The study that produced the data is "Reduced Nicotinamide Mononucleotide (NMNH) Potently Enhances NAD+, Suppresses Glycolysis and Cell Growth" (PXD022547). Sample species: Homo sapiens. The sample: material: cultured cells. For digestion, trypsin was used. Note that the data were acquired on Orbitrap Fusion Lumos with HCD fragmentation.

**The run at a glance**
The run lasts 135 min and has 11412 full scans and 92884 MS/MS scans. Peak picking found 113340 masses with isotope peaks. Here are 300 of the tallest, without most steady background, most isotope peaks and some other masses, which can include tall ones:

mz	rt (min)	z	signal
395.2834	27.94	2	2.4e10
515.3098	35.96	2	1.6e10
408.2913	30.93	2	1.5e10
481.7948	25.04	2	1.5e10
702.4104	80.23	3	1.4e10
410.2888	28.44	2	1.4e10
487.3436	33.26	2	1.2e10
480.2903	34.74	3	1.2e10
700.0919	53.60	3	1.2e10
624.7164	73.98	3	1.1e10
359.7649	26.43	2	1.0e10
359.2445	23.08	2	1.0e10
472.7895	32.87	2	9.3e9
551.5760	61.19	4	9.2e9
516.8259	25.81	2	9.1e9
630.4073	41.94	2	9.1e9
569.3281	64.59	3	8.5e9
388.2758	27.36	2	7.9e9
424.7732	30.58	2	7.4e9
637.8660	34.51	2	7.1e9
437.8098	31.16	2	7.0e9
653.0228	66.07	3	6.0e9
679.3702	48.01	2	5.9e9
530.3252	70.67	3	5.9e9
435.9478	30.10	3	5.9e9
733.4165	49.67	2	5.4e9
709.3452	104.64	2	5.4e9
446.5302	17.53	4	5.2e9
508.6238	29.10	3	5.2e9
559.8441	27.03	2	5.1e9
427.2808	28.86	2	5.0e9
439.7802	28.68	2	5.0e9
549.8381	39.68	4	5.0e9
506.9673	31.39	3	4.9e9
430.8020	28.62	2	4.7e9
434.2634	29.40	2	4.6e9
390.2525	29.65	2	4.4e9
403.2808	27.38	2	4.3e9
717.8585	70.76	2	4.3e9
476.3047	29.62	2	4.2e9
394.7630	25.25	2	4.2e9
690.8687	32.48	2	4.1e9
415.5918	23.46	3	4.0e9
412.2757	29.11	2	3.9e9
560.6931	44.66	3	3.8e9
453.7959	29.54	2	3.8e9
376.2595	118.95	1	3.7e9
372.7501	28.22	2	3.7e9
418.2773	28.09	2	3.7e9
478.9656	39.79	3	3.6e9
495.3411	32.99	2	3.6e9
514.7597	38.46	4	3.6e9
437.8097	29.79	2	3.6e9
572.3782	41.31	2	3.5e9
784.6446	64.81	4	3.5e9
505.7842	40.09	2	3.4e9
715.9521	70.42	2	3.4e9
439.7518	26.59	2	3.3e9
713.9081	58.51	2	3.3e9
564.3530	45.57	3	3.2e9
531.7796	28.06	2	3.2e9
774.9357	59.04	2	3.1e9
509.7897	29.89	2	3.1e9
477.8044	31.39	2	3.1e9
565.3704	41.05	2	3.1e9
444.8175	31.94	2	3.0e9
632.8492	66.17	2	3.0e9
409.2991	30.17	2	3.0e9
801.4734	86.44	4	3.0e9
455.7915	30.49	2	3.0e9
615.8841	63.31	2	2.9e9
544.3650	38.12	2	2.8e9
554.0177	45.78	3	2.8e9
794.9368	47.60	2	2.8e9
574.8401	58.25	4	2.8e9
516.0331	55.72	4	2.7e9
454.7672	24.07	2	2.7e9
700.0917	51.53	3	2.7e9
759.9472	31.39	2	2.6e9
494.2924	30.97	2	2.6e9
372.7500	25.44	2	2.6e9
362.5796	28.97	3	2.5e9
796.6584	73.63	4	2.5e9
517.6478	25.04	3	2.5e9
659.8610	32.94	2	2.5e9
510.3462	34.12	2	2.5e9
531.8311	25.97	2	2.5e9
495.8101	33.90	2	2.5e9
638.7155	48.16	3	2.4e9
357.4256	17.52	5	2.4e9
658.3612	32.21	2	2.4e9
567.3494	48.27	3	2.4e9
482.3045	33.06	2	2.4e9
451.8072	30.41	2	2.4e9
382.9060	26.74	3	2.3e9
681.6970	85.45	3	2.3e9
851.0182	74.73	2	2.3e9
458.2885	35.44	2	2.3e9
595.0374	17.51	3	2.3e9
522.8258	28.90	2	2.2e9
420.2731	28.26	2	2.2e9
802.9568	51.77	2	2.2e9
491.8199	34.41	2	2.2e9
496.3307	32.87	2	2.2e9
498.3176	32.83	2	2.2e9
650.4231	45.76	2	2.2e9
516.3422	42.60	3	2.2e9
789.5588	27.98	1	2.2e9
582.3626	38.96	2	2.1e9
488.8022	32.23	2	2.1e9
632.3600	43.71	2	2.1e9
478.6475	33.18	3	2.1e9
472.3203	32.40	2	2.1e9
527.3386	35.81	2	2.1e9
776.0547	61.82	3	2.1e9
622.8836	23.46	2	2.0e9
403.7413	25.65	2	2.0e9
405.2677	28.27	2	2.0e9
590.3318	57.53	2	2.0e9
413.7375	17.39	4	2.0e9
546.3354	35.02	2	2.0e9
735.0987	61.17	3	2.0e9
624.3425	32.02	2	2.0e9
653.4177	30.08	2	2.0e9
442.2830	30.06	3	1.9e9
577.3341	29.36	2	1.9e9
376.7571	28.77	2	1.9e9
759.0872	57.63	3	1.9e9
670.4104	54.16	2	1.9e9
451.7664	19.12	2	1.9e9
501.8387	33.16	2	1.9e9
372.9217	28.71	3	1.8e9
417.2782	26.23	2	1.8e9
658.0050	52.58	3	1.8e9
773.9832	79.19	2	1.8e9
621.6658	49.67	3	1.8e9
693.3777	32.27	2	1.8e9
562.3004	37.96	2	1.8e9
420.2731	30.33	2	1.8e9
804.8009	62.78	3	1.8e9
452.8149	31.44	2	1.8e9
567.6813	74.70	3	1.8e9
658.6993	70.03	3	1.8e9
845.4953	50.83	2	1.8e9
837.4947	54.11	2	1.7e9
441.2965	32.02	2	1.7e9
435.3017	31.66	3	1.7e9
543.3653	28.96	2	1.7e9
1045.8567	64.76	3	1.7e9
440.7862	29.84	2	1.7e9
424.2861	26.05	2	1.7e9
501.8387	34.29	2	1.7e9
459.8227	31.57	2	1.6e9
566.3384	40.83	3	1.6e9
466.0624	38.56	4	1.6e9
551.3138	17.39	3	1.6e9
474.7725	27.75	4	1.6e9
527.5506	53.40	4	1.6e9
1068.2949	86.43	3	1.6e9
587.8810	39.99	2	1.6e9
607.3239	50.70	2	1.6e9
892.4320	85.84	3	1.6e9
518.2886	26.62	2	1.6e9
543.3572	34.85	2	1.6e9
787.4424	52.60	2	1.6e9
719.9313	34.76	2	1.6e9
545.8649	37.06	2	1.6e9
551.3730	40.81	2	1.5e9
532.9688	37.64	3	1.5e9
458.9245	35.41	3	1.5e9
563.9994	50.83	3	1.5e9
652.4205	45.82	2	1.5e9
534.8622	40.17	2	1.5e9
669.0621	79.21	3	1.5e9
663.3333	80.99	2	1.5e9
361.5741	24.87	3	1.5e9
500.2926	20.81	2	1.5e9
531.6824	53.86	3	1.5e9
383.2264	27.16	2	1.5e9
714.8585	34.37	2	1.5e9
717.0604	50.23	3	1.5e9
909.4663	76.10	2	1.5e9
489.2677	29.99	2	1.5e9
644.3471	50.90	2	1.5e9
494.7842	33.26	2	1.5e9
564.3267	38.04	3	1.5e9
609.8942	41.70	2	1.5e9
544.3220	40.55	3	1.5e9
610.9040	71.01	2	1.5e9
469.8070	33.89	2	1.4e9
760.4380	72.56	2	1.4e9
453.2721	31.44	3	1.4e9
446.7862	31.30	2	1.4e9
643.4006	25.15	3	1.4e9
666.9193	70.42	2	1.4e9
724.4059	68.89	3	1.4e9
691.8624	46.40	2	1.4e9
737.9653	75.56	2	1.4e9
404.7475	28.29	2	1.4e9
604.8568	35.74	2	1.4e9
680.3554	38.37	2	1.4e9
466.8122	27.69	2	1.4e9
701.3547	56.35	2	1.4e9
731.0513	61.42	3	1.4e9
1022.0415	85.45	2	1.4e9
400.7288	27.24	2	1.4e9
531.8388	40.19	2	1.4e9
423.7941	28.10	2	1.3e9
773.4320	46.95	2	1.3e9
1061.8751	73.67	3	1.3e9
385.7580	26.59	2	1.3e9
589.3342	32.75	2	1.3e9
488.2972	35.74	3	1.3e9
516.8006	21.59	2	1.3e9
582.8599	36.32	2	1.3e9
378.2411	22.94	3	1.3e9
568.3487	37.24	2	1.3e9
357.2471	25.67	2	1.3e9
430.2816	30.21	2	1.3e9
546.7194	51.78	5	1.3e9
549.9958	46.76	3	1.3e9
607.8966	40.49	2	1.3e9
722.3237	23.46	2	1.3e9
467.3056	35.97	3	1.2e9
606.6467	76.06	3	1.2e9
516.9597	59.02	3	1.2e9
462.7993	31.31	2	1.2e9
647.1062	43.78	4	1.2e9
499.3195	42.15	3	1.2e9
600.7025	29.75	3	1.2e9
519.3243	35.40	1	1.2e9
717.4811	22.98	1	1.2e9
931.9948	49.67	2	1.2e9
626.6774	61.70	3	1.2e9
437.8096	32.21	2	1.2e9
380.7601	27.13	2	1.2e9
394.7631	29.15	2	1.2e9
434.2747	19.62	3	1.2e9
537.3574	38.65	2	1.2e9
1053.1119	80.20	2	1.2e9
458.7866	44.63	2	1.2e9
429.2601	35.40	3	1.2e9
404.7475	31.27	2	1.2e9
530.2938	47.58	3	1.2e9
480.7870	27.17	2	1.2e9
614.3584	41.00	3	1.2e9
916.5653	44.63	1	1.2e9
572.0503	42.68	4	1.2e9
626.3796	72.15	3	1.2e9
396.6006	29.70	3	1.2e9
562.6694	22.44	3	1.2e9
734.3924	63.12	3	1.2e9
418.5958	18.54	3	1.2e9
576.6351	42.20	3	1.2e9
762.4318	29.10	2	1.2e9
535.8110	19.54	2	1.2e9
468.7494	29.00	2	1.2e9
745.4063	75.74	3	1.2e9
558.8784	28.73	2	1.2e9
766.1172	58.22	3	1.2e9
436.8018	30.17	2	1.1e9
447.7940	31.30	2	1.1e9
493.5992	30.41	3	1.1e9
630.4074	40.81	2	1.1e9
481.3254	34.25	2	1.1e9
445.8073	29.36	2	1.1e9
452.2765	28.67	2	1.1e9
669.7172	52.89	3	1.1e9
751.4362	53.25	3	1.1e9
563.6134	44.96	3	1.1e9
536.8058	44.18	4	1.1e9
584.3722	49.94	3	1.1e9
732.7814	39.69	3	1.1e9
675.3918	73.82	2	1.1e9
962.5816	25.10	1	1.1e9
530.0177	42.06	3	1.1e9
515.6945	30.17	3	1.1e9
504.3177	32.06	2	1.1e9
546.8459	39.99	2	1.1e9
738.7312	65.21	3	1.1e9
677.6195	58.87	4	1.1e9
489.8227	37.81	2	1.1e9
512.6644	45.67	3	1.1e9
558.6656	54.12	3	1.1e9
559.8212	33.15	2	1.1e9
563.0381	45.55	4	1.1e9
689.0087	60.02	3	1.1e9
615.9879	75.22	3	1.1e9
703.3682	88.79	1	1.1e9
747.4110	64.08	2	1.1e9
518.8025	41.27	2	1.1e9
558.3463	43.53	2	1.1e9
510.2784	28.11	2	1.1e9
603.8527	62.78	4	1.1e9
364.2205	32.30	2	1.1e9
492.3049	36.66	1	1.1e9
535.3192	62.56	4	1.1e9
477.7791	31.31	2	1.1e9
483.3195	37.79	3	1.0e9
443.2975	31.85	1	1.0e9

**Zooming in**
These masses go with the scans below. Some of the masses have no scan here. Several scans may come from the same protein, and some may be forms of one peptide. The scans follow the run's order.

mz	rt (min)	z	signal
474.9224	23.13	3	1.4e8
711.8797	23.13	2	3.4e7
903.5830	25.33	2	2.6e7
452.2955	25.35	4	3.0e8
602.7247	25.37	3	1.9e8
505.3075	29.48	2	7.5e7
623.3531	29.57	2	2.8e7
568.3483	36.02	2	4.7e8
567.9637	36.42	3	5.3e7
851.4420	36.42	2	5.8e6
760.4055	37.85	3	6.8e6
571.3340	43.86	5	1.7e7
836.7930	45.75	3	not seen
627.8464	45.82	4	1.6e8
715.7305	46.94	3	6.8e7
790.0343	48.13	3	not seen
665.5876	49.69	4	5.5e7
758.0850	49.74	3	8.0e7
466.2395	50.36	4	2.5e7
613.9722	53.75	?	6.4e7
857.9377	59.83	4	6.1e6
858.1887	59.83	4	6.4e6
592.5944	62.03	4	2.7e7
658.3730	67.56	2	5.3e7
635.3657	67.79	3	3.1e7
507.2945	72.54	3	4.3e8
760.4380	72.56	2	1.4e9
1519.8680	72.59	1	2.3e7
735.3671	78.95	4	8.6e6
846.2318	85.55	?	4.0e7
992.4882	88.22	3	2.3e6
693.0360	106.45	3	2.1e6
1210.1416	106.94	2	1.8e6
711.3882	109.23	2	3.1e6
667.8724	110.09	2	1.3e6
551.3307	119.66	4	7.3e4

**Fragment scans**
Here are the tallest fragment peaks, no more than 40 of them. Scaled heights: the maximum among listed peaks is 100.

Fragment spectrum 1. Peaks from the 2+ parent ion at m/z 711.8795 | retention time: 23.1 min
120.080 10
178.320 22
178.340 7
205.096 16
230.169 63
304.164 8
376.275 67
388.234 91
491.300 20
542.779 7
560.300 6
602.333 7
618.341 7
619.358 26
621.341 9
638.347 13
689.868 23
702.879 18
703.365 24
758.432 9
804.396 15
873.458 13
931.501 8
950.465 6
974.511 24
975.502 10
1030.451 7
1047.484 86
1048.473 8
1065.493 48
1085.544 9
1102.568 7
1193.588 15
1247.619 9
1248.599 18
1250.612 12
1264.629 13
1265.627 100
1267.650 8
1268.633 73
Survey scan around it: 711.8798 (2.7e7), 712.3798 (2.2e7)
Best hit: FGVQTDRQDK[+229.1629], 98%
What each peak is: 120.080 imm(F), 205.096 b2, 230.169 intact tag, 304.164 b3, 376.275 y1, 491.300 y2, 560.300 y7^2+, 602.333 y3-17, 619.358 y3, 638.347 y9^2+, 702.879 p-18^2+, 703.365 p-17^2+, 758.432 y4-17, 804.396 b7, 873.458 y5-17, 974.511 y6-17, 1030.451 b9-17, 1047.484 b9, 1102.568 y7-17

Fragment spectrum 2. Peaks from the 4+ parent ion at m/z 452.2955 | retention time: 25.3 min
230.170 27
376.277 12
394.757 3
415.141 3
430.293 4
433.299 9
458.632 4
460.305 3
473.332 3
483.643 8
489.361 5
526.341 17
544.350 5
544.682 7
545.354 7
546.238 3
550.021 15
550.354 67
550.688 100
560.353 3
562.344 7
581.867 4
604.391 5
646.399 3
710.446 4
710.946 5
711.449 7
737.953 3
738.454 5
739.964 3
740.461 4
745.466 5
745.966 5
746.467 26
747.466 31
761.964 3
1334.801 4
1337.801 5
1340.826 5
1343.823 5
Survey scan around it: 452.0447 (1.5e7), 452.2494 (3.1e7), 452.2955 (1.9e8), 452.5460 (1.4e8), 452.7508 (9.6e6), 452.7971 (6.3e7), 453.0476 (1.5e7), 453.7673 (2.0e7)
Best hit: [+229.1629]-GK[+229.1629]GSVK[+229.1629]EGK[+229.1629], 90%
What each peak is: 230.170 intact tag, 376.277 y1, 394.757 b4^2+, 433.299 y2, 458.632 b7^3+, 460.305 y4^2+, 544.350 y6-18^2+, 562.344 y3, 581.867 y7^2+

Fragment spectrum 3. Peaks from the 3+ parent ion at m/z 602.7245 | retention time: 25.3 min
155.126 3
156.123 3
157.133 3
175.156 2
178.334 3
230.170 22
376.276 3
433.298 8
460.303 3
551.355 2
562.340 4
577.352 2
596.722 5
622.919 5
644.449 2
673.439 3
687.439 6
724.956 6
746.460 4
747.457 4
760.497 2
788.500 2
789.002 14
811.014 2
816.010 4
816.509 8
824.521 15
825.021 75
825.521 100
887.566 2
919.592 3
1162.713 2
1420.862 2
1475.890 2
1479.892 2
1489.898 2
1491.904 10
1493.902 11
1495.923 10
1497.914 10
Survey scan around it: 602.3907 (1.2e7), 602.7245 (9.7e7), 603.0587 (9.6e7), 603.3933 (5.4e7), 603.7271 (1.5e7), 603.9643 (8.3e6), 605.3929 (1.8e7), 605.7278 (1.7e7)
Same neutral mass as scan 2, at another charge and at about the same time. Recurring here: that scan's y1, y2, y3 and y4^2+.
Best hit: [+229.1629]-GK[+229.1629]GSVK[+229.1629]EGK[+229.1629], 90%
What each peak is: 230.170 intact tag, 376.276 y1, 433.298 y2, 460.303 y4^2+, 562.340 y3, 596.722 p-18^3+, 622.919 b6^2+, 644.449 b2, 687.439 b7^2+, 760.497 y8^2+, 788.500 b4, 887.566 b5, 919.592 y4, 1162.713 y7

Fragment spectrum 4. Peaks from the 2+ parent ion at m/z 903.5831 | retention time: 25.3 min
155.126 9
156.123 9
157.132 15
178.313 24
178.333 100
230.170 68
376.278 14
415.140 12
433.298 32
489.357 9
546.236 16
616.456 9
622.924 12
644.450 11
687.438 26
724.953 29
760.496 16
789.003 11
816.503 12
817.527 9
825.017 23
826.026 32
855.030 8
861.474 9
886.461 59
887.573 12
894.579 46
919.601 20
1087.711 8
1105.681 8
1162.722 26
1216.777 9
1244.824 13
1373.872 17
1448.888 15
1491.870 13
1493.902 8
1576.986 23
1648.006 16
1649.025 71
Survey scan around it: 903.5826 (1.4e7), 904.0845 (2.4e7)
Same neutral mass as scan 3, in a different charge state and at about the same time. Recurring here: scan 3's b5, b6^2+, b7^2+, y1, y2, y4, y7 and y8^2+.
Best hit: [+229.1629]-GK[+229.1629]GSVK[+229.1629]EGK[+229.1629], 99%
What each peak is: 230.170 intact tag, 376.278 y1, 433.298 y2, 616.456 a2, 622.924 b6^2+, 644.450 b2, 687.438 b7^2+, 760.496 y8^2+, 887.573 b5, 894.579 p-18^2+, 919.601 y4, 1162.722 y7, 1244.824 b6, 1373.872 b7

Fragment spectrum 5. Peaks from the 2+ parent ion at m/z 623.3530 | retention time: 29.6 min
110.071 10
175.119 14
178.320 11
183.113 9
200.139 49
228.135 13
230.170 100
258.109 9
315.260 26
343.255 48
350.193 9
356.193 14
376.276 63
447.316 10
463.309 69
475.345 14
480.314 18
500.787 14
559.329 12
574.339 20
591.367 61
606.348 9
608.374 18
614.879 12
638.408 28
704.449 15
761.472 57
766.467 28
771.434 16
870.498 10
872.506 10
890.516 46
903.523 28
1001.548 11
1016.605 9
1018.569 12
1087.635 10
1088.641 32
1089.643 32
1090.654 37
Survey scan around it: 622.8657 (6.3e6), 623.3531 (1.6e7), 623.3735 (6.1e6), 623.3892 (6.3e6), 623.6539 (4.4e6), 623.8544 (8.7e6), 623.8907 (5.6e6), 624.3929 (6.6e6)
Best hit: NLQEGLQSK[+229.1629], 99%
What each peak is: 200.139 a2, 228.135 b2, 230.170 intact tag, 258.109 int(QE), 356.193 b3, 376.276 y1, 463.309 y2, 500.787 y7-18^2+, 574.339 y3-17, 591.367 y3, 704.449 y4, 761.472 y5, 872.506 y6-18, 890.516 y6, 1001.548 y7-17, 1018.569 y7

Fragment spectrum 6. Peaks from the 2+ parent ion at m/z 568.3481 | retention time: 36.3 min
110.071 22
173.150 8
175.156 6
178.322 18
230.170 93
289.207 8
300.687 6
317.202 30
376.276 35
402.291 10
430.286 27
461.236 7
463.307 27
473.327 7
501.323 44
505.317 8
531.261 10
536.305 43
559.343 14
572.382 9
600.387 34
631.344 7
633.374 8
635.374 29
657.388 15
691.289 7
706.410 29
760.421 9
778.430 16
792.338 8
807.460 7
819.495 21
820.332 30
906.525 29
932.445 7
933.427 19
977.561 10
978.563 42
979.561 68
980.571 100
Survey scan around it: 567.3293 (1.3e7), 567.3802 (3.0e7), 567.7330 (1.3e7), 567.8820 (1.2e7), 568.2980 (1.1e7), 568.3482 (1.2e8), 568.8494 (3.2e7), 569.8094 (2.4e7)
Best hit: [+229.1629]-VTAAMGK[+229.1629], 98%
What each peak is: 230.170 intact tag, 376.276 y1, 402.291 a2, 430.286 b2, 473.327 a3, 501.323 b3, 559.343 p-18^2+, 635.374 y4, 706.410 y5, 760.421 b6, 807.460 y6

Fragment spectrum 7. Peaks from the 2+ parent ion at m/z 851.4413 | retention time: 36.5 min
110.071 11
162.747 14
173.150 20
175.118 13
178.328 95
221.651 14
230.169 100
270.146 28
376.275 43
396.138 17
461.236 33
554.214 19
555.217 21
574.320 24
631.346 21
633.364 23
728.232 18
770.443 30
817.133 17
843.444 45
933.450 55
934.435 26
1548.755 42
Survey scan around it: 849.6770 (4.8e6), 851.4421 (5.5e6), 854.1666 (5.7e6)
Best hit: [+229.1629]-C[+57.0215]ALGWDHQEK[+229.1629], 99%
What each peak is: 110.071 imm(H), 230.169 intact tag, 376.275 y1, 461.236 b2, 574.320 b3, 631.346 b4, 633.364 y3, 770.443 y4

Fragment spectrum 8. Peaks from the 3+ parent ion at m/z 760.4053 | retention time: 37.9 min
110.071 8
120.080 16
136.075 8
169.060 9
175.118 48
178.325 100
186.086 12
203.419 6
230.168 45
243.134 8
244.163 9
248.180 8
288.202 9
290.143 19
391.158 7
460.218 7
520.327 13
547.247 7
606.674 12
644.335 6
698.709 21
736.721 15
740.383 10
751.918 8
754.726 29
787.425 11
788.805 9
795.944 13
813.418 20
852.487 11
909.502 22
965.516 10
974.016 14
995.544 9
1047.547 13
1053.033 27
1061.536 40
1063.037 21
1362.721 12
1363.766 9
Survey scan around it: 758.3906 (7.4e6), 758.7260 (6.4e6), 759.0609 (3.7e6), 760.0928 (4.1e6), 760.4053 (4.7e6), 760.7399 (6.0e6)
Best hit: ANFENLAK[+229.1629]EK[+229.1629]EQEDR, 99%
What each peak is: 120.080 imm(F), 169.060 b2-17, 175.118 y1, 186.086 b2, 230.168 intact tag, 290.143 y2, 391.158 int(NFE), 547.247 y4, 698.709 y13^3+, 736.721 y14^3+, 751.918 y8-17^2+, 754.726 p-17^3+, 787.425 y9-17^2+, 795.944 y9^2+, 852.487 y10^2+, 909.502 y11^2+, 965.516 y12-17^2+, 974.016 y12^2+, 995.544 b13^2+, 1047.547 y13^2+, 1053.033 b14^2+

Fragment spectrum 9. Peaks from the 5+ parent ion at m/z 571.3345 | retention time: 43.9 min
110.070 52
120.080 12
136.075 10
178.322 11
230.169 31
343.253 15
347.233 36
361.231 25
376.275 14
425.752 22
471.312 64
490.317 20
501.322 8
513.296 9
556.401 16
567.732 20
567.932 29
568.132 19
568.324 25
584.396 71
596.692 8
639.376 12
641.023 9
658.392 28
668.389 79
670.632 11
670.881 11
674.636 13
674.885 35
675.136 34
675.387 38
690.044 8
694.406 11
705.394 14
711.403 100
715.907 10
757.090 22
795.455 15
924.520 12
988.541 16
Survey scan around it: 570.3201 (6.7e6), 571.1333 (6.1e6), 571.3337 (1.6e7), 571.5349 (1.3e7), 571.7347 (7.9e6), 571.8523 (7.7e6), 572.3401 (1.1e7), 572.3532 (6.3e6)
Best hit: [+229.1629]-LQLHESQK[+229.1629]DYK[+229.1629]TGFGGK[+229.1629], 99%
What each peak is: 110.070 imm(H), 120.080 imm(F), 136.075 imm(Y), 230.169 intact tag, 343.253 b1, 361.231 b4^2+, 376.275 y1, 425.752 b5^2+, 471.312 b2, 490.317 y3, 513.296 b9^3+, 556.401 a3, 567.732 p-18^5+, 567.932 p-17^5+, 568.132 p-17^5+ iso1, 584.396 b3, 596.692 y10^3+, 639.376 y11^3+, 658.392 y8^2+, 668.389 y12^3+, 694.406 y5, 711.403 y13^3+, 715.907 y9^2+, 757.090 y14^3+, 795.455 y6

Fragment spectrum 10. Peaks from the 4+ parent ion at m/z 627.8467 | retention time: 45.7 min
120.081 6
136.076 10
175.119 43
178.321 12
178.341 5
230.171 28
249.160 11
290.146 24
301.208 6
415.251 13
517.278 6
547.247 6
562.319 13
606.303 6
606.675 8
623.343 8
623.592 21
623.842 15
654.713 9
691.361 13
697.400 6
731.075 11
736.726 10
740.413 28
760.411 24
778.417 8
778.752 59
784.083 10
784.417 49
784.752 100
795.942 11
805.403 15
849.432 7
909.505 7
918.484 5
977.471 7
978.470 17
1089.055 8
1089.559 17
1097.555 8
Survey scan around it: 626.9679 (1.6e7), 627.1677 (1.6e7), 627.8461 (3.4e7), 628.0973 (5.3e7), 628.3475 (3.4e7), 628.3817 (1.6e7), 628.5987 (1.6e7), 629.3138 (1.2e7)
Relative to scan 8, the neutral mass is about 229.16 Da heavier. Recurring here: scan 8's y1, y2, y4, y9^2+, y11^2+ and y14^3+. Moved by the same mass: that scan's b2 to 415.251.
Best hit: [+229.1629]-ANFENLAK[+229.1629]EK[+229.1629]EQEDR, 99%
What each peak is: 120.081 imm(F), 175.119 y1, 230.171 intact tag, 290.146 y2, 301.208 b1, 415.251 b2, 517.278 y6^2+, 547.247 y4, 562.319 b3, 606.675 y11^3+, 623.343 p-18^4+, 623.592 p-17^4+, 623.842 p-17^4+ iso1, 654.713 b11^3+, 691.361 b4, 697.400 b12^3+, 736.726 y14^3+, 740.413 b13^3+, 778.752 b14^3+, 795.942 y9^2+, 805.403 b5, 909.505 y11^2+, 918.484 b6

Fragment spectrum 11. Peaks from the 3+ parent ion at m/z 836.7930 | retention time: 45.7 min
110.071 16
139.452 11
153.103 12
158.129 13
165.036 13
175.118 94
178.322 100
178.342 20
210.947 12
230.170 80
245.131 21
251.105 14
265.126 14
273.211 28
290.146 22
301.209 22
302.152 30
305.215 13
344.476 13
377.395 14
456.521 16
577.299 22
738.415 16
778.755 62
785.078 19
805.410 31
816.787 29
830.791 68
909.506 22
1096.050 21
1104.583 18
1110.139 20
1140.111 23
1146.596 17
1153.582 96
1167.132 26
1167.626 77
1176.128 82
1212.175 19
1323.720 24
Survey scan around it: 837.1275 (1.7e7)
Same neutral mass as scan 10, in a different charge state and at about the same time. Shared peaks include that scan's b1, b5, y1, y2 and y11^2+.
Best hit: [+229.1629]-ANFENLAK[+229.1629]EK[+229.1629]EQEDR, 90%
What each peak is: 175.118 y1, 230.170 intact tag, 265.126 y4-18^2+, 273.211 a1, 290.146 y2, 301.209 b1, 738.415 b9^2+, 805.410 b5, 830.791 p-18^3+, 909.506 y11^2+, 1104.583 y14^2+, 1167.626 b14^2+

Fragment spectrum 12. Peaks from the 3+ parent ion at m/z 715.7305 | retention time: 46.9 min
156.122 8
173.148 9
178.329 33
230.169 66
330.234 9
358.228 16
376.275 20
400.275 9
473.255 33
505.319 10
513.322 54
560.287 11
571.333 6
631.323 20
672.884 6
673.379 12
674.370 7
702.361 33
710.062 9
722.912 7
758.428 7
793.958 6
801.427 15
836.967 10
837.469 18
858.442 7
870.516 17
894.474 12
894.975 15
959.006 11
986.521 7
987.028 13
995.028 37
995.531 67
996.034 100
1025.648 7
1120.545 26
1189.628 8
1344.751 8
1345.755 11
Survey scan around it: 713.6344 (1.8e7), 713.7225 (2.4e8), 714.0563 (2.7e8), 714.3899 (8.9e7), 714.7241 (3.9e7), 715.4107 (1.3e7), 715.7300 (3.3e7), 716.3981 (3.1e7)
Best hit: [+229.1629]-QDSAAVGFDYK[+229.1629]EK[+229.1629], 99%
What each peak is: 230.169 intact tag, 330.234 a1, 358.228 b1, 376.275 y1, 473.255 b2, 505.319 y2, 513.322 y4^2+, 560.287 b3, 631.323 b4, 672.884 y7^2+, 674.370 a5, 702.361 b5, 801.427 b6, 836.967 y11^2+, 837.469 y11^2+ iso1, 858.442 b7, 894.474 y12^2+, 894.975 y12^2+ iso1, 1120.545 b9, 1344.751 y7, 1345.755 y7 iso1

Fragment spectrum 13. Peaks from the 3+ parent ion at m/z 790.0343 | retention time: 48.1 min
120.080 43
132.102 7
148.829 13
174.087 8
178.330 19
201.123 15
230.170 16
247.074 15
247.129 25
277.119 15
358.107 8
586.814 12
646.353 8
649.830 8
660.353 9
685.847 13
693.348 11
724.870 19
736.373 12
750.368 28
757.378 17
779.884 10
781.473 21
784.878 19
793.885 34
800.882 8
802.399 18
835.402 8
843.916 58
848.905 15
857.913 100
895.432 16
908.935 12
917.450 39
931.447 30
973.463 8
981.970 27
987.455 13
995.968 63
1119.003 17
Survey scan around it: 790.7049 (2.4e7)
Best hit: NSPEDK[+229.1629]RAGGEESQFEMDI, 90%
What each peak is: 120.080 imm(F), 132.102 y1, 174.087 a2, 230.170 intact tag, 247.074 int(MD), 247.129 y2, 277.119 int(FE), 685.847 b11^2+, 750.368 b12^2+, 784.878 b13-18^2+, 793.885 b13^2+, 848.905 b14-18^2+, 857.913 b14^2+, 931.447 b15^2+, 987.455 b16-17^2+, 995.968 b16^2+, 1119.003 b18^2+

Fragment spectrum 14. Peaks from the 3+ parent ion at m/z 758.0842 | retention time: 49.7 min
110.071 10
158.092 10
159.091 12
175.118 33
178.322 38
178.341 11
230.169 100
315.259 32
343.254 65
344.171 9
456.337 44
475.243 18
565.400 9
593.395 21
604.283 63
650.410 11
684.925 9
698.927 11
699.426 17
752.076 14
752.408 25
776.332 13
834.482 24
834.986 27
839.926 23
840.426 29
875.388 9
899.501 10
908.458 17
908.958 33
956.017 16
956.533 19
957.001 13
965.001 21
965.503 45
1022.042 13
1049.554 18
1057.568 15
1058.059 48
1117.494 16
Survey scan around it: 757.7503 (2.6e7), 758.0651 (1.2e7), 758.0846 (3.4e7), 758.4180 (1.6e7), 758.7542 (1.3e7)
Best hit: unidentified

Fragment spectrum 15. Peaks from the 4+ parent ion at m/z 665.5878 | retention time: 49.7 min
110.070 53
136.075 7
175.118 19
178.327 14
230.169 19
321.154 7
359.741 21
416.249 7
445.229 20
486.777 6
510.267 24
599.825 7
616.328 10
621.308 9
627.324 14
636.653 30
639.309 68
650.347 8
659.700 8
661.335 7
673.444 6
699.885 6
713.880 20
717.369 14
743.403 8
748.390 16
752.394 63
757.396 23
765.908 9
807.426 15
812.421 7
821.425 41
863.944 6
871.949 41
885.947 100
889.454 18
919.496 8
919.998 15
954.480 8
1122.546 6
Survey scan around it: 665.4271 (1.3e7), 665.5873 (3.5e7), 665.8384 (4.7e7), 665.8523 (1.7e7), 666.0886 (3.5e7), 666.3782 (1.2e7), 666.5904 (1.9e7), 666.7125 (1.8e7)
Best hit: [+229.1629]-WAETVRPEEVSQEHIETAYR, 99%
What each peak is: 110.070 imm(H), 136.075 imm(Y), 175.118 y1, 230.169 intact tag, 321.154 y2-17, 416.249 b1, 445.229 y7^2+, 486.777 b6^2+, 510.267 y4, 599.825 b8^2+, 616.328 b3, 636.653 b14^3+, 639.309 y5, 661.335 p-17^4+, 713.880 b10^2+, 748.390 b11-18^2+, 752.394 y6, 757.396 b11^2+, 812.421 b12-18^2+, 821.425 b12^2+, 885.947 b13^2+, 889.454 y7, 954.480 b14^2+, 1122.546 y19^2+

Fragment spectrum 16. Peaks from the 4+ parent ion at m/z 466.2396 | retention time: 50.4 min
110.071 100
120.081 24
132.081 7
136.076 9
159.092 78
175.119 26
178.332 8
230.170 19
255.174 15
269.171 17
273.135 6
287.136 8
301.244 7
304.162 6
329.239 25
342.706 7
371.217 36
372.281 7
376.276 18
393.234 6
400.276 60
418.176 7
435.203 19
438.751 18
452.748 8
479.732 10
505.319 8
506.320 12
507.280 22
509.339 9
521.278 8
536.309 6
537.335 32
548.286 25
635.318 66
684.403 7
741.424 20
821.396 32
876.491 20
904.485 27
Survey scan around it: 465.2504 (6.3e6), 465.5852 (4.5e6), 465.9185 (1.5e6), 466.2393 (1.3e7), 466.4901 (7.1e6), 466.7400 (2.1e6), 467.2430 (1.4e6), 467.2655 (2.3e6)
Best hit: [+229.1629]-VAHFGYHWSLMER, 99%
What each peak is: 110.071 imm(H), 120.081 imm(F), 136.076 imm(Y), 159.092 imm(W), 175.119 y1, 230.170 intact tag, 269.171 b3^2+, 287.136 y2-17, 301.244 a1, 304.162 y2, 329.239 b1, 342.706 b4^2+, 371.217 b5^2+, 372.281 a2, 400.276 b2, 418.176 y3-17, 435.203 y3, 452.748 b6^2+, 479.732 y7^2+, 509.339 a3, 521.278 b7^2+, 537.335 b3, 548.286 y4, 635.318 y5, 684.403 b4, 741.424 b5, 821.396 y6, 876.491 a6, 904.485 b6

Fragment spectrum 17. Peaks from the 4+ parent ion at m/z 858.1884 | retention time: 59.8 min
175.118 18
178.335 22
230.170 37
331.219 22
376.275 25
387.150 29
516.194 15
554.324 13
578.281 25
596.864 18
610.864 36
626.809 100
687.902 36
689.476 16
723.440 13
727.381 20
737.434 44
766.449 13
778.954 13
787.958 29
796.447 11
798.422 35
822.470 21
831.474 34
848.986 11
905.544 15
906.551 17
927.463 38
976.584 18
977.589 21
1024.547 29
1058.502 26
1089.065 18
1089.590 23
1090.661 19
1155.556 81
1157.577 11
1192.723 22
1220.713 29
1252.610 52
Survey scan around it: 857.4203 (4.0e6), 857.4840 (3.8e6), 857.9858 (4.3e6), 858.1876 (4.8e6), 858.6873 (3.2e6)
Best hit: [+229.1629]-TPPRDLPTIPGVTSPSSDEPPMEASQSHLR picked at isotope +1, 99%
What each peak is: 175.118 y1, 230.170 intact tag, 331.219 b1, 387.150 int(PSSD), 516.194 int(PSSDE), 554.324 b8^2+, 578.281 y10^2+, 610.864 b9^2+, 626.809 y11^2+, 687.902 b11^2+, 727.381 y6, 737.434 b12^2+, 778.954 b13-18^2+, 787.958 b13^2+, 796.447 b5, 798.422 y7, 822.470 b14-18^2+, 831.474 b14^2+, 927.463 y8, 1024.547 b18^2+, 1058.502 y9, 1089.065 b19^2+, 1155.556 y10, 1192.723 a9, 1220.713 b9, 1252.610 y11

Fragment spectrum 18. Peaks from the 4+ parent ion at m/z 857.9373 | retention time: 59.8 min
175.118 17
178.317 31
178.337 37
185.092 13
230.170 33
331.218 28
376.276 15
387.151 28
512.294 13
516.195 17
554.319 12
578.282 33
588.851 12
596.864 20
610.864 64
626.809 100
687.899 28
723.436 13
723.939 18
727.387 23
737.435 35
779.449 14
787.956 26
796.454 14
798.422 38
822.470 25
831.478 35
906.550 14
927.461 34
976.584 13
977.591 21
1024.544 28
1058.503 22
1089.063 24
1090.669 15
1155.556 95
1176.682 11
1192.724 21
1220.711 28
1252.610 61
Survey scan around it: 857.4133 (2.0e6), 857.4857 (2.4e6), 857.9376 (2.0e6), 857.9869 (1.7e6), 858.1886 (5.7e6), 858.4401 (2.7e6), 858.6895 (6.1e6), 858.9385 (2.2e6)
Best hit: [+229.1629]-TPPRDLPTIPGVTSPSSDEPPMEASQSHLR, 99%
What each peak is: 175.118 y1, 185.092 int(SP), 230.170 intact tag, 331.218 b1, 387.151 int(PSSD), 512.294 y4, 516.195 int(PSSDE), 554.319 b8^2+, 578.282 y10^2+, 610.864 b9^2+, 626.809 y11^2+, 687.899 b11^2+, 727.387 y6, 737.435 b12^2+, 779.449 b13-17^2+, 787.956 b13^2+, 796.454 b5, 798.422 y7, 822.470 b14-18^2+, 831.478 b14^2+, 927.461 y8, 1024.544 b18^2+, 1058.503 y9, 1089.063 b19^2+, 1155.556 y10, 1192.724 a9, 1220.711 b9, 1252.610 y11

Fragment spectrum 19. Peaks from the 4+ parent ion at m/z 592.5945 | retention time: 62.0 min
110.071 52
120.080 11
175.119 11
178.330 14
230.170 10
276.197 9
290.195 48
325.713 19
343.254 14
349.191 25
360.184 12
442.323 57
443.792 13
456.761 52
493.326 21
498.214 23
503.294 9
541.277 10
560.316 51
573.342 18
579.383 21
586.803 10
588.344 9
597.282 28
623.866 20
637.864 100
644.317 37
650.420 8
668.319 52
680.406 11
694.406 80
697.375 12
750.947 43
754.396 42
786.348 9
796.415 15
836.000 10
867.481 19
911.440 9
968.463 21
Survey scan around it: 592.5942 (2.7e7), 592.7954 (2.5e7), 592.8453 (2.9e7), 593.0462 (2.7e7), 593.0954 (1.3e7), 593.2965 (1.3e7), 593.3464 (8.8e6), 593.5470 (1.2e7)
Best hit: [+229.1629]-GK[+229.1629]LEVC[+57.0215]ELLLGHGAAVSR, 99%
What each peak is: 110.071 imm(H), 175.119 y1, 230.170 intact tag, 349.191 y7^2+, 443.792 b4^2+, 493.326 b5^2+, 503.294 y5, 560.316 y6, 573.342 b6^2+, 588.344 p-17^4+, 637.864 b7^2+, 694.406 b8^2+, 697.375 y7, 750.947 b9^2+, 754.396 y8, 836.000 b11^2+, 867.481 y9

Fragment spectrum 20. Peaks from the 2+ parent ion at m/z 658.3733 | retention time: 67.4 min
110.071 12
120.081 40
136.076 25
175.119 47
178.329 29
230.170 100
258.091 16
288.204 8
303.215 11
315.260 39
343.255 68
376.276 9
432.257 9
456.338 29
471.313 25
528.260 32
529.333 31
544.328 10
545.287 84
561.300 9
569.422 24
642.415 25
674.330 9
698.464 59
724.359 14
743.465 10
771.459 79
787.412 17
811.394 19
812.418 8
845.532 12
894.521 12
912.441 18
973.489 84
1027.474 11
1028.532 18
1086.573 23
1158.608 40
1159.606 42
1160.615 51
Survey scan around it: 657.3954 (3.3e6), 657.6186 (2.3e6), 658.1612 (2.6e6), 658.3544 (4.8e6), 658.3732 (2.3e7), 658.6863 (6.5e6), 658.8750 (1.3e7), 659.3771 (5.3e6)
Best hit: [+229.1629]-IWLEPC[+57.0215]IR, 99%
What each peak is: 175.119 y1, 230.170 intact tag, 258.091 int(PC[+57.0215]), 288.204 y2, 315.260 a1, 343.255 b1, 528.260 y4-17, 529.333 b2, 545.287 y4, 642.415 b3, 674.330 y5, 743.465 a4, 771.459 b4, 787.412 y6, 973.489 y7, 1028.532 b6

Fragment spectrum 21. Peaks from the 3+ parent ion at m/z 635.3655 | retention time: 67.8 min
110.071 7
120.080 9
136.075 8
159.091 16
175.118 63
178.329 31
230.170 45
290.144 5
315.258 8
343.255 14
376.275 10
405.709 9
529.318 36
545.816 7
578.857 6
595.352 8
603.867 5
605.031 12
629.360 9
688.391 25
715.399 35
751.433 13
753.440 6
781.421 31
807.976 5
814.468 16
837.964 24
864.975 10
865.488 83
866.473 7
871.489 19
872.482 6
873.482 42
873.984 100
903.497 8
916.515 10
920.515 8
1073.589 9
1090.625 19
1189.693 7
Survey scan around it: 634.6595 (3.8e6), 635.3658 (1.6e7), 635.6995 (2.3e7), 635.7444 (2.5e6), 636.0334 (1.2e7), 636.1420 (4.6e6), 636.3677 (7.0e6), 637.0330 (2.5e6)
Best hit: [+229.1629]-LGEWVGLC[+57.0215]K[+229.1629]IDR, 99%
What each peak is: 159.091 imm(W), 175.118 y1, 230.170 intact tag, 290.144 y2, 315.258 a1, 343.255 b1, 529.318 b3, 545.816 y7^2+, 595.352 y8^2+, 629.360 p-18^3+, 688.391 y9^2+, 715.399 b4, 751.433 b9^2+, 781.421 y11^2+, 807.976 b10^2+, 814.468 b5, 865.488 b11^2+, 871.489 b6, 903.497 y5-17, 920.515 y5, 1073.589 y7-17, 1090.625 y7, 1189.693 y8

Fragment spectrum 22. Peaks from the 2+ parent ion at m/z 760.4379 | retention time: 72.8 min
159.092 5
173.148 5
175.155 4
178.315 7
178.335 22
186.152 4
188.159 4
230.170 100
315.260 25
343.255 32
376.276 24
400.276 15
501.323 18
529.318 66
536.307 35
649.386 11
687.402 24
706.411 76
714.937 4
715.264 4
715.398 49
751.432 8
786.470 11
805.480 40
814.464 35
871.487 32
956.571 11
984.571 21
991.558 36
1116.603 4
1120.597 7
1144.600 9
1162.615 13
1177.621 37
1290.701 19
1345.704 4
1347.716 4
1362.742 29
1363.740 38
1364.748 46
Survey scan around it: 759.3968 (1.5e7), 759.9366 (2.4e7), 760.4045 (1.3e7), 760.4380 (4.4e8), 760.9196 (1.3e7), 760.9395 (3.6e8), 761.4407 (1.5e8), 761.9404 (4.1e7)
Compared with scan 21, this peptide measures about 384.21 Da lighter. The peaks in common include that scan's b1, b3, b4, b5 and b6. Moved by the same mass: that scan's y5 to 536.307 (y2 here), y7 to 706.411 (y4 here), y8 to 805.480 (y5 here).
Best hit: [+229.1629]-LGEWVGLC[+57.0215]K[+229.1629], 99%
What each peak is: 159.092 imm(W), 230.170 intact tag, 315.260 a1, 343.255 b1, 376.276 y1, 400.276 b2, 501.323 a3, 529.318 b3, 536.307 y2, 649.386 y3, 687.402 a4, 706.411 y4, 715.398 b4, 751.432 p-18^2+, 786.470 a5, 805.480 y5, 814.464 b5, 871.487 b6, 956.571 a7, 984.571 b7, 991.558 y6, 1116.603 a8, 1120.597 y7, 1144.600 b8, 1177.621 y8

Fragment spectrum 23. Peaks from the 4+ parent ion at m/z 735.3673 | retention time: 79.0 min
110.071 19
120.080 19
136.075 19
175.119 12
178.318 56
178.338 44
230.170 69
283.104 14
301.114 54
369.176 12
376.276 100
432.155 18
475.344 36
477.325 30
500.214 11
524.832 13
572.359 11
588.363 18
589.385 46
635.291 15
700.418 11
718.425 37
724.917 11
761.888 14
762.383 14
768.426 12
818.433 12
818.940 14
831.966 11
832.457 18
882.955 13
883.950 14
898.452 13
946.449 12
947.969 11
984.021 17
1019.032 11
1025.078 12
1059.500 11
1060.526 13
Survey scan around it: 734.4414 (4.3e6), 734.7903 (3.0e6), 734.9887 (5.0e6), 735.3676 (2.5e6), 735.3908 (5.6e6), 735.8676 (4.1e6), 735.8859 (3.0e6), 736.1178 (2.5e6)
Best hit: DGQMLPGEDEPLHALVTANTMENVK[+229.1629], 90%
What each peak is: 110.071 imm(H), 230.170 intact tag, 283.104 b3-18, 301.114 b3, 376.276 y1, 432.155 b4, 475.344 y2, 572.359 y3-17, 589.385 y3, 700.418 y4-18, 718.425 y4

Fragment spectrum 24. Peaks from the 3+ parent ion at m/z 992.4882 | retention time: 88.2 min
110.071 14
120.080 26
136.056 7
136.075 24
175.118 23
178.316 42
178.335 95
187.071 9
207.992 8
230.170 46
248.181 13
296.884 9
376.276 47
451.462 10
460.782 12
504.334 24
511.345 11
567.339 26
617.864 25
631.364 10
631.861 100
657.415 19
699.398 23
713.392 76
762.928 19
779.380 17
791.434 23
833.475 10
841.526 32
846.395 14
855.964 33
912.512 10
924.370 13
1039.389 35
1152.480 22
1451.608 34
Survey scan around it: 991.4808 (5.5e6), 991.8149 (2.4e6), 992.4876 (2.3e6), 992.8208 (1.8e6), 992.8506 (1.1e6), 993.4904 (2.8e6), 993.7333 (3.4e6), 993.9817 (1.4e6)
Best hit: [+229.1629]-K[+229.1629]GEFVNEYVGELIDEEEC[+57.0215]MAR, 99%
What each peak is: 120.080 imm(F), 136.075 imm(Y), 175.118 y1, 187.071 int(GE), 230.170 intact tag, 460.782 b4^2+, 567.339 b6^2+, 631.861 b7^2+, 713.392 b8^2+, 762.928 b9^2+, 791.434 b10^2+, 855.964 b11^2+, 912.512 b12^2+, 924.370 y7, 1039.389 y8, 1152.480 y9, 1451.608 y12

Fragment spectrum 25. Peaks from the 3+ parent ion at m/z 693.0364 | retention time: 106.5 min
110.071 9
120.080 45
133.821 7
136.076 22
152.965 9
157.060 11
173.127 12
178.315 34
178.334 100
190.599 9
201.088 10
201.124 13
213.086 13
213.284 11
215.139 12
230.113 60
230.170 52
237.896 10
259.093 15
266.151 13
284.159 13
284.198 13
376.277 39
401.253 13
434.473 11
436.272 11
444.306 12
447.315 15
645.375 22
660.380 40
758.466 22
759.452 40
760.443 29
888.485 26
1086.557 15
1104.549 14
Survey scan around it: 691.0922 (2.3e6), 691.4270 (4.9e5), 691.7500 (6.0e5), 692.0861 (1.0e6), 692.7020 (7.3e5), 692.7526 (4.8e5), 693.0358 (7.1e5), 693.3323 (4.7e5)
Best hit: no confident match

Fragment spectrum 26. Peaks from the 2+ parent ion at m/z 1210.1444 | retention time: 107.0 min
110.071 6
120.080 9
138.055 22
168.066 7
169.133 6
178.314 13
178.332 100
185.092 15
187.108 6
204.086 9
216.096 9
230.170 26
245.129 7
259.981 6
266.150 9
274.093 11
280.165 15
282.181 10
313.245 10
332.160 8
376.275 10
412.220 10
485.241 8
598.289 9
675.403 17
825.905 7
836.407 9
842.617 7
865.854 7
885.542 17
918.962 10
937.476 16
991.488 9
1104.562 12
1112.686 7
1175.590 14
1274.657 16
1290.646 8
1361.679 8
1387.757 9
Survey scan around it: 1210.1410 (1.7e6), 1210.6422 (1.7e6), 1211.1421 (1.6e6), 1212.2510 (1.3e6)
Best hit: no confident match

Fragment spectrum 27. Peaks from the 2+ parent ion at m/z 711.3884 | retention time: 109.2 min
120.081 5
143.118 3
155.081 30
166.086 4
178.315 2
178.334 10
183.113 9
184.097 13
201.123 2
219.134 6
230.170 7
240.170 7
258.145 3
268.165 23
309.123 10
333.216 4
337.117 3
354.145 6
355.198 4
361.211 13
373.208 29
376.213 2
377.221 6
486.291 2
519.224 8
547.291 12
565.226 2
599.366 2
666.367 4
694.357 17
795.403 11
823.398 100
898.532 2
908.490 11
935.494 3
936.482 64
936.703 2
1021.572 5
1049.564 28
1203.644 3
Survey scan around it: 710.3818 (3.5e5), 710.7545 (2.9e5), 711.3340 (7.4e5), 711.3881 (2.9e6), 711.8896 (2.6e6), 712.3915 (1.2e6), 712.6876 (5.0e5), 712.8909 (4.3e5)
Best hit: [+229.1629]-MWFEILPGLS, 99%
What each peak is: 120.081 imm(F), 155.081 int(PG), 201.123 y2-18, 219.134 y2, 230.170 intact tag, 258.145 y3-18, 268.165 int(LPG), 333.216 a1, 355.198 y4-18, 361.211 b1, 373.208 y4, 486.291 y5, 547.291 b2, 599.366 y6, 666.367 a3, 694.357 b3, 795.403 a4, 823.398 b4, 908.490 a5, 936.482 b5, 1021.572 a6, 1049.564 b6, 1203.644 b8

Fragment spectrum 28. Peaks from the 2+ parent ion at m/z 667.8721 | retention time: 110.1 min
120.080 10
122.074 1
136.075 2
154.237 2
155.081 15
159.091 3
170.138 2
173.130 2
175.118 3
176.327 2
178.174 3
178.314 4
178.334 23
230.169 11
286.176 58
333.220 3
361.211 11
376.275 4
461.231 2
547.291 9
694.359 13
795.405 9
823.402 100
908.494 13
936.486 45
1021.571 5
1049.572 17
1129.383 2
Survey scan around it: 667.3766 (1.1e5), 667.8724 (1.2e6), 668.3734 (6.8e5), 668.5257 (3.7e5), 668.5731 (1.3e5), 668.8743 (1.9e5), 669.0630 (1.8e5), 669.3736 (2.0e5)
Compared with scan 27, this peptide measures about 87.03 Da lighter. Shared peaks include that scan's b1, b2, b3, b4, b5 and b6. Moved by the same mass: that scan's y4 to 286.176 (y3 here).
Best hit: [+229.1629]-MWFEILPGL, 99%
What each peak is: 120.080 imm(F), 155.081 int(PG), 159.091 imm(W), 230.169 intact tag, 286.176 y3, 333.220 a1, 361.211 b1, 547.291 b2, 694.359 b3, 795.405 a4, 823.402 b4, 908.494 a5, 936.486 b5, 1021.571 a6, 1049.572 b6

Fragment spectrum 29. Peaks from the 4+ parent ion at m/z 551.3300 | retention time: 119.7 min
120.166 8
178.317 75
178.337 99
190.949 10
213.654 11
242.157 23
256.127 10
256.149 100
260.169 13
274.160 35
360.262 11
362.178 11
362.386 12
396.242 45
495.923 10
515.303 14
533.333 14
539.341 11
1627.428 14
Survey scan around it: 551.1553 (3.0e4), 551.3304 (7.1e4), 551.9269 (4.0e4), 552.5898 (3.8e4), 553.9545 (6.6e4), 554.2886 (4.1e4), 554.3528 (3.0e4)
Best hit: no reliable match

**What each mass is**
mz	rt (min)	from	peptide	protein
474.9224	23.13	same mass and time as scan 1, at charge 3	FGVQTDRQDK[+229.1629]	CTTN
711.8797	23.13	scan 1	FGVQTDRQDK[+229.1629]	CTTN
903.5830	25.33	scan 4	[+229.1629]-GK[+229.1629]GSVK[+229.1629]EGK[+229.1629]	SF1
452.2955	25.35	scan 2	[+229.1629]-GK[+229.1629]GSVK[+229.1629]EGK[+229.1629]	SF1
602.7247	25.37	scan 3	[+229.1629]-GK[+229.1629]GSVK[+229.1629]EGK[+229.1629]	SF1
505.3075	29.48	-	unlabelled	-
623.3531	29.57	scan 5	NLQEGLQSK[+229.1629]	TANC1
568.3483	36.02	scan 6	[+229.1629]-VTAAMGK[+229.1629]	RPL27
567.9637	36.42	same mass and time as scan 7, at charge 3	[+229.1629]-C[+57.0215]ALGWDHQEK[+229.1629]	CTTN
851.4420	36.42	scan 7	[+229.1629]-C[+57.0215]ALGWDHQEK[+229.1629]	CTTN
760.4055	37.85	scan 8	ANFENLAK[+229.1629]EK[+229.1629]EQEDR	CTTN
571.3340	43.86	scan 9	[+229.1629]-LQLHESQK[+229.1629]DYK[+229.1629]TGFGGK[+229.1629]	CTTN
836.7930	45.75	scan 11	[+229.1629]-ANFENLAK[+229.1629]EK[+229.1629]EQEDR	CTTN
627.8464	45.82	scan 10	[+229.1629]-ANFENLAK[+229.1629]EK[+229.1629]EQEDR	CTTN
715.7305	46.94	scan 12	[+229.1629]-QDSAAVGFDYK[+229.1629]EK[+229.1629]	CTTN
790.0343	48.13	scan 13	NSPEDK[+229.1629]RAGGEESQFEMDI	EIF4EBP1
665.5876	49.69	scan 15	[+229.1629]-WAETVRPEEVSQEHIETAYR	USP48
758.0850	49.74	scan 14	unlabelled	-
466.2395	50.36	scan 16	[+229.1629]-VAHFGYHWSLMER	NDUFA1
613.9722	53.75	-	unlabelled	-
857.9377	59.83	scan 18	[+229.1629]-TPPRDLPTIPGVTSPSSDEPPMEASQSHLR	EIF4EBP1
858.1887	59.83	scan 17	[+229.1629]-TPPRDLPTIPGVTSPSSDEPPMEASQSHLR picked at isotope +1	EIF4EBP1
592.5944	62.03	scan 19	[+229.1629]-GK[+229.1629]LEVC[+57.0215]ELLLGHGAAVSR	TANC1
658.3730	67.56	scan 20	[+229.1629]-IWLEPC[+57.0215]IR	USP48
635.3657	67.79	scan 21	[+229.1629]-LGEWVGLC[+57.0215]K[+229.1629]IDR	RPS12
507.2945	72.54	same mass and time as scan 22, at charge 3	[+229.1629]-LGEWVGLC[+57.0215]K[+229.1629]	RPS12
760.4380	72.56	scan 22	[+229.1629]-LGEWVGLC[+57.0215]K[+229.1629]	RPS12
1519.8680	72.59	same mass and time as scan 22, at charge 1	[+229.1629]-LGEWVGLC[+57.0215]K[+229.1629]	RPS12
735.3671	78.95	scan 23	DGQMLPGEDEPLHALVTANTMENVK[+229.1629]	SF1
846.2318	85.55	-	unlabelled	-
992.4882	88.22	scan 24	[+229.1629]-K[+229.1629]GEFVNEYVGELIDEEEC[+57.0215]MAR	NSD2
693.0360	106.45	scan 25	unlabelled	-
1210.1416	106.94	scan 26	unlabelled	-
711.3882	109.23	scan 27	[+229.1629]-MWFEILPGLS	NDUFA1
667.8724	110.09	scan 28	[+229.1629]-MWFEILPGL	NDUFA1
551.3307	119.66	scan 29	unlabelled	-

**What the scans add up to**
- Scans 1, 7, 8, 9, 10, 11 and 12: 5 peptides of Src substrate cortactin (CTTN, Q14247). These scans cover residues 236-272, 280-292 and 352-366 of its 550 residues.
- Scans 2, 3, 4 and 23: 2 peptides of Splicing factor 1 (SF1, Q15637). These scans cover residues 179-187 and 192-216 of its 639 residues.
- Scans 5 and 19: 2 peptides of Protein TANC1 (TANC1, Q9C0D5). These scans cover residues 1090-1107 and 1490-1498 of its 1861 residues.
- Scans 13, 17 and 18: 2 peptides of Eukaryotic translation initiation factor 4E-binding protein 1 (EIF4EBP1, Q13541). These scans cover residues 70-118 of its 118 residues.
- Scans 15 and 20: 2 peptides of Ubiquitin carboxyl-terminal hydrolase 48 (USP48, Q86UV5). These scans cover residues 14-41 of its 1035 residues.
- Scans 16, 27 and 28: 3 peptides of NADH dehydrogenase [ubiquinone] 1 alpha subcomplex subunit 1 (NDUFA1, O15239). These scans cover residues 1-10 and 38-50 of its 70 residues.
- Scans 21 and 22: 2 peptides of Small ribosomal subunit protein eS12 (RPS12, P25398). These scans cover residues 85-96 of its 132 residues.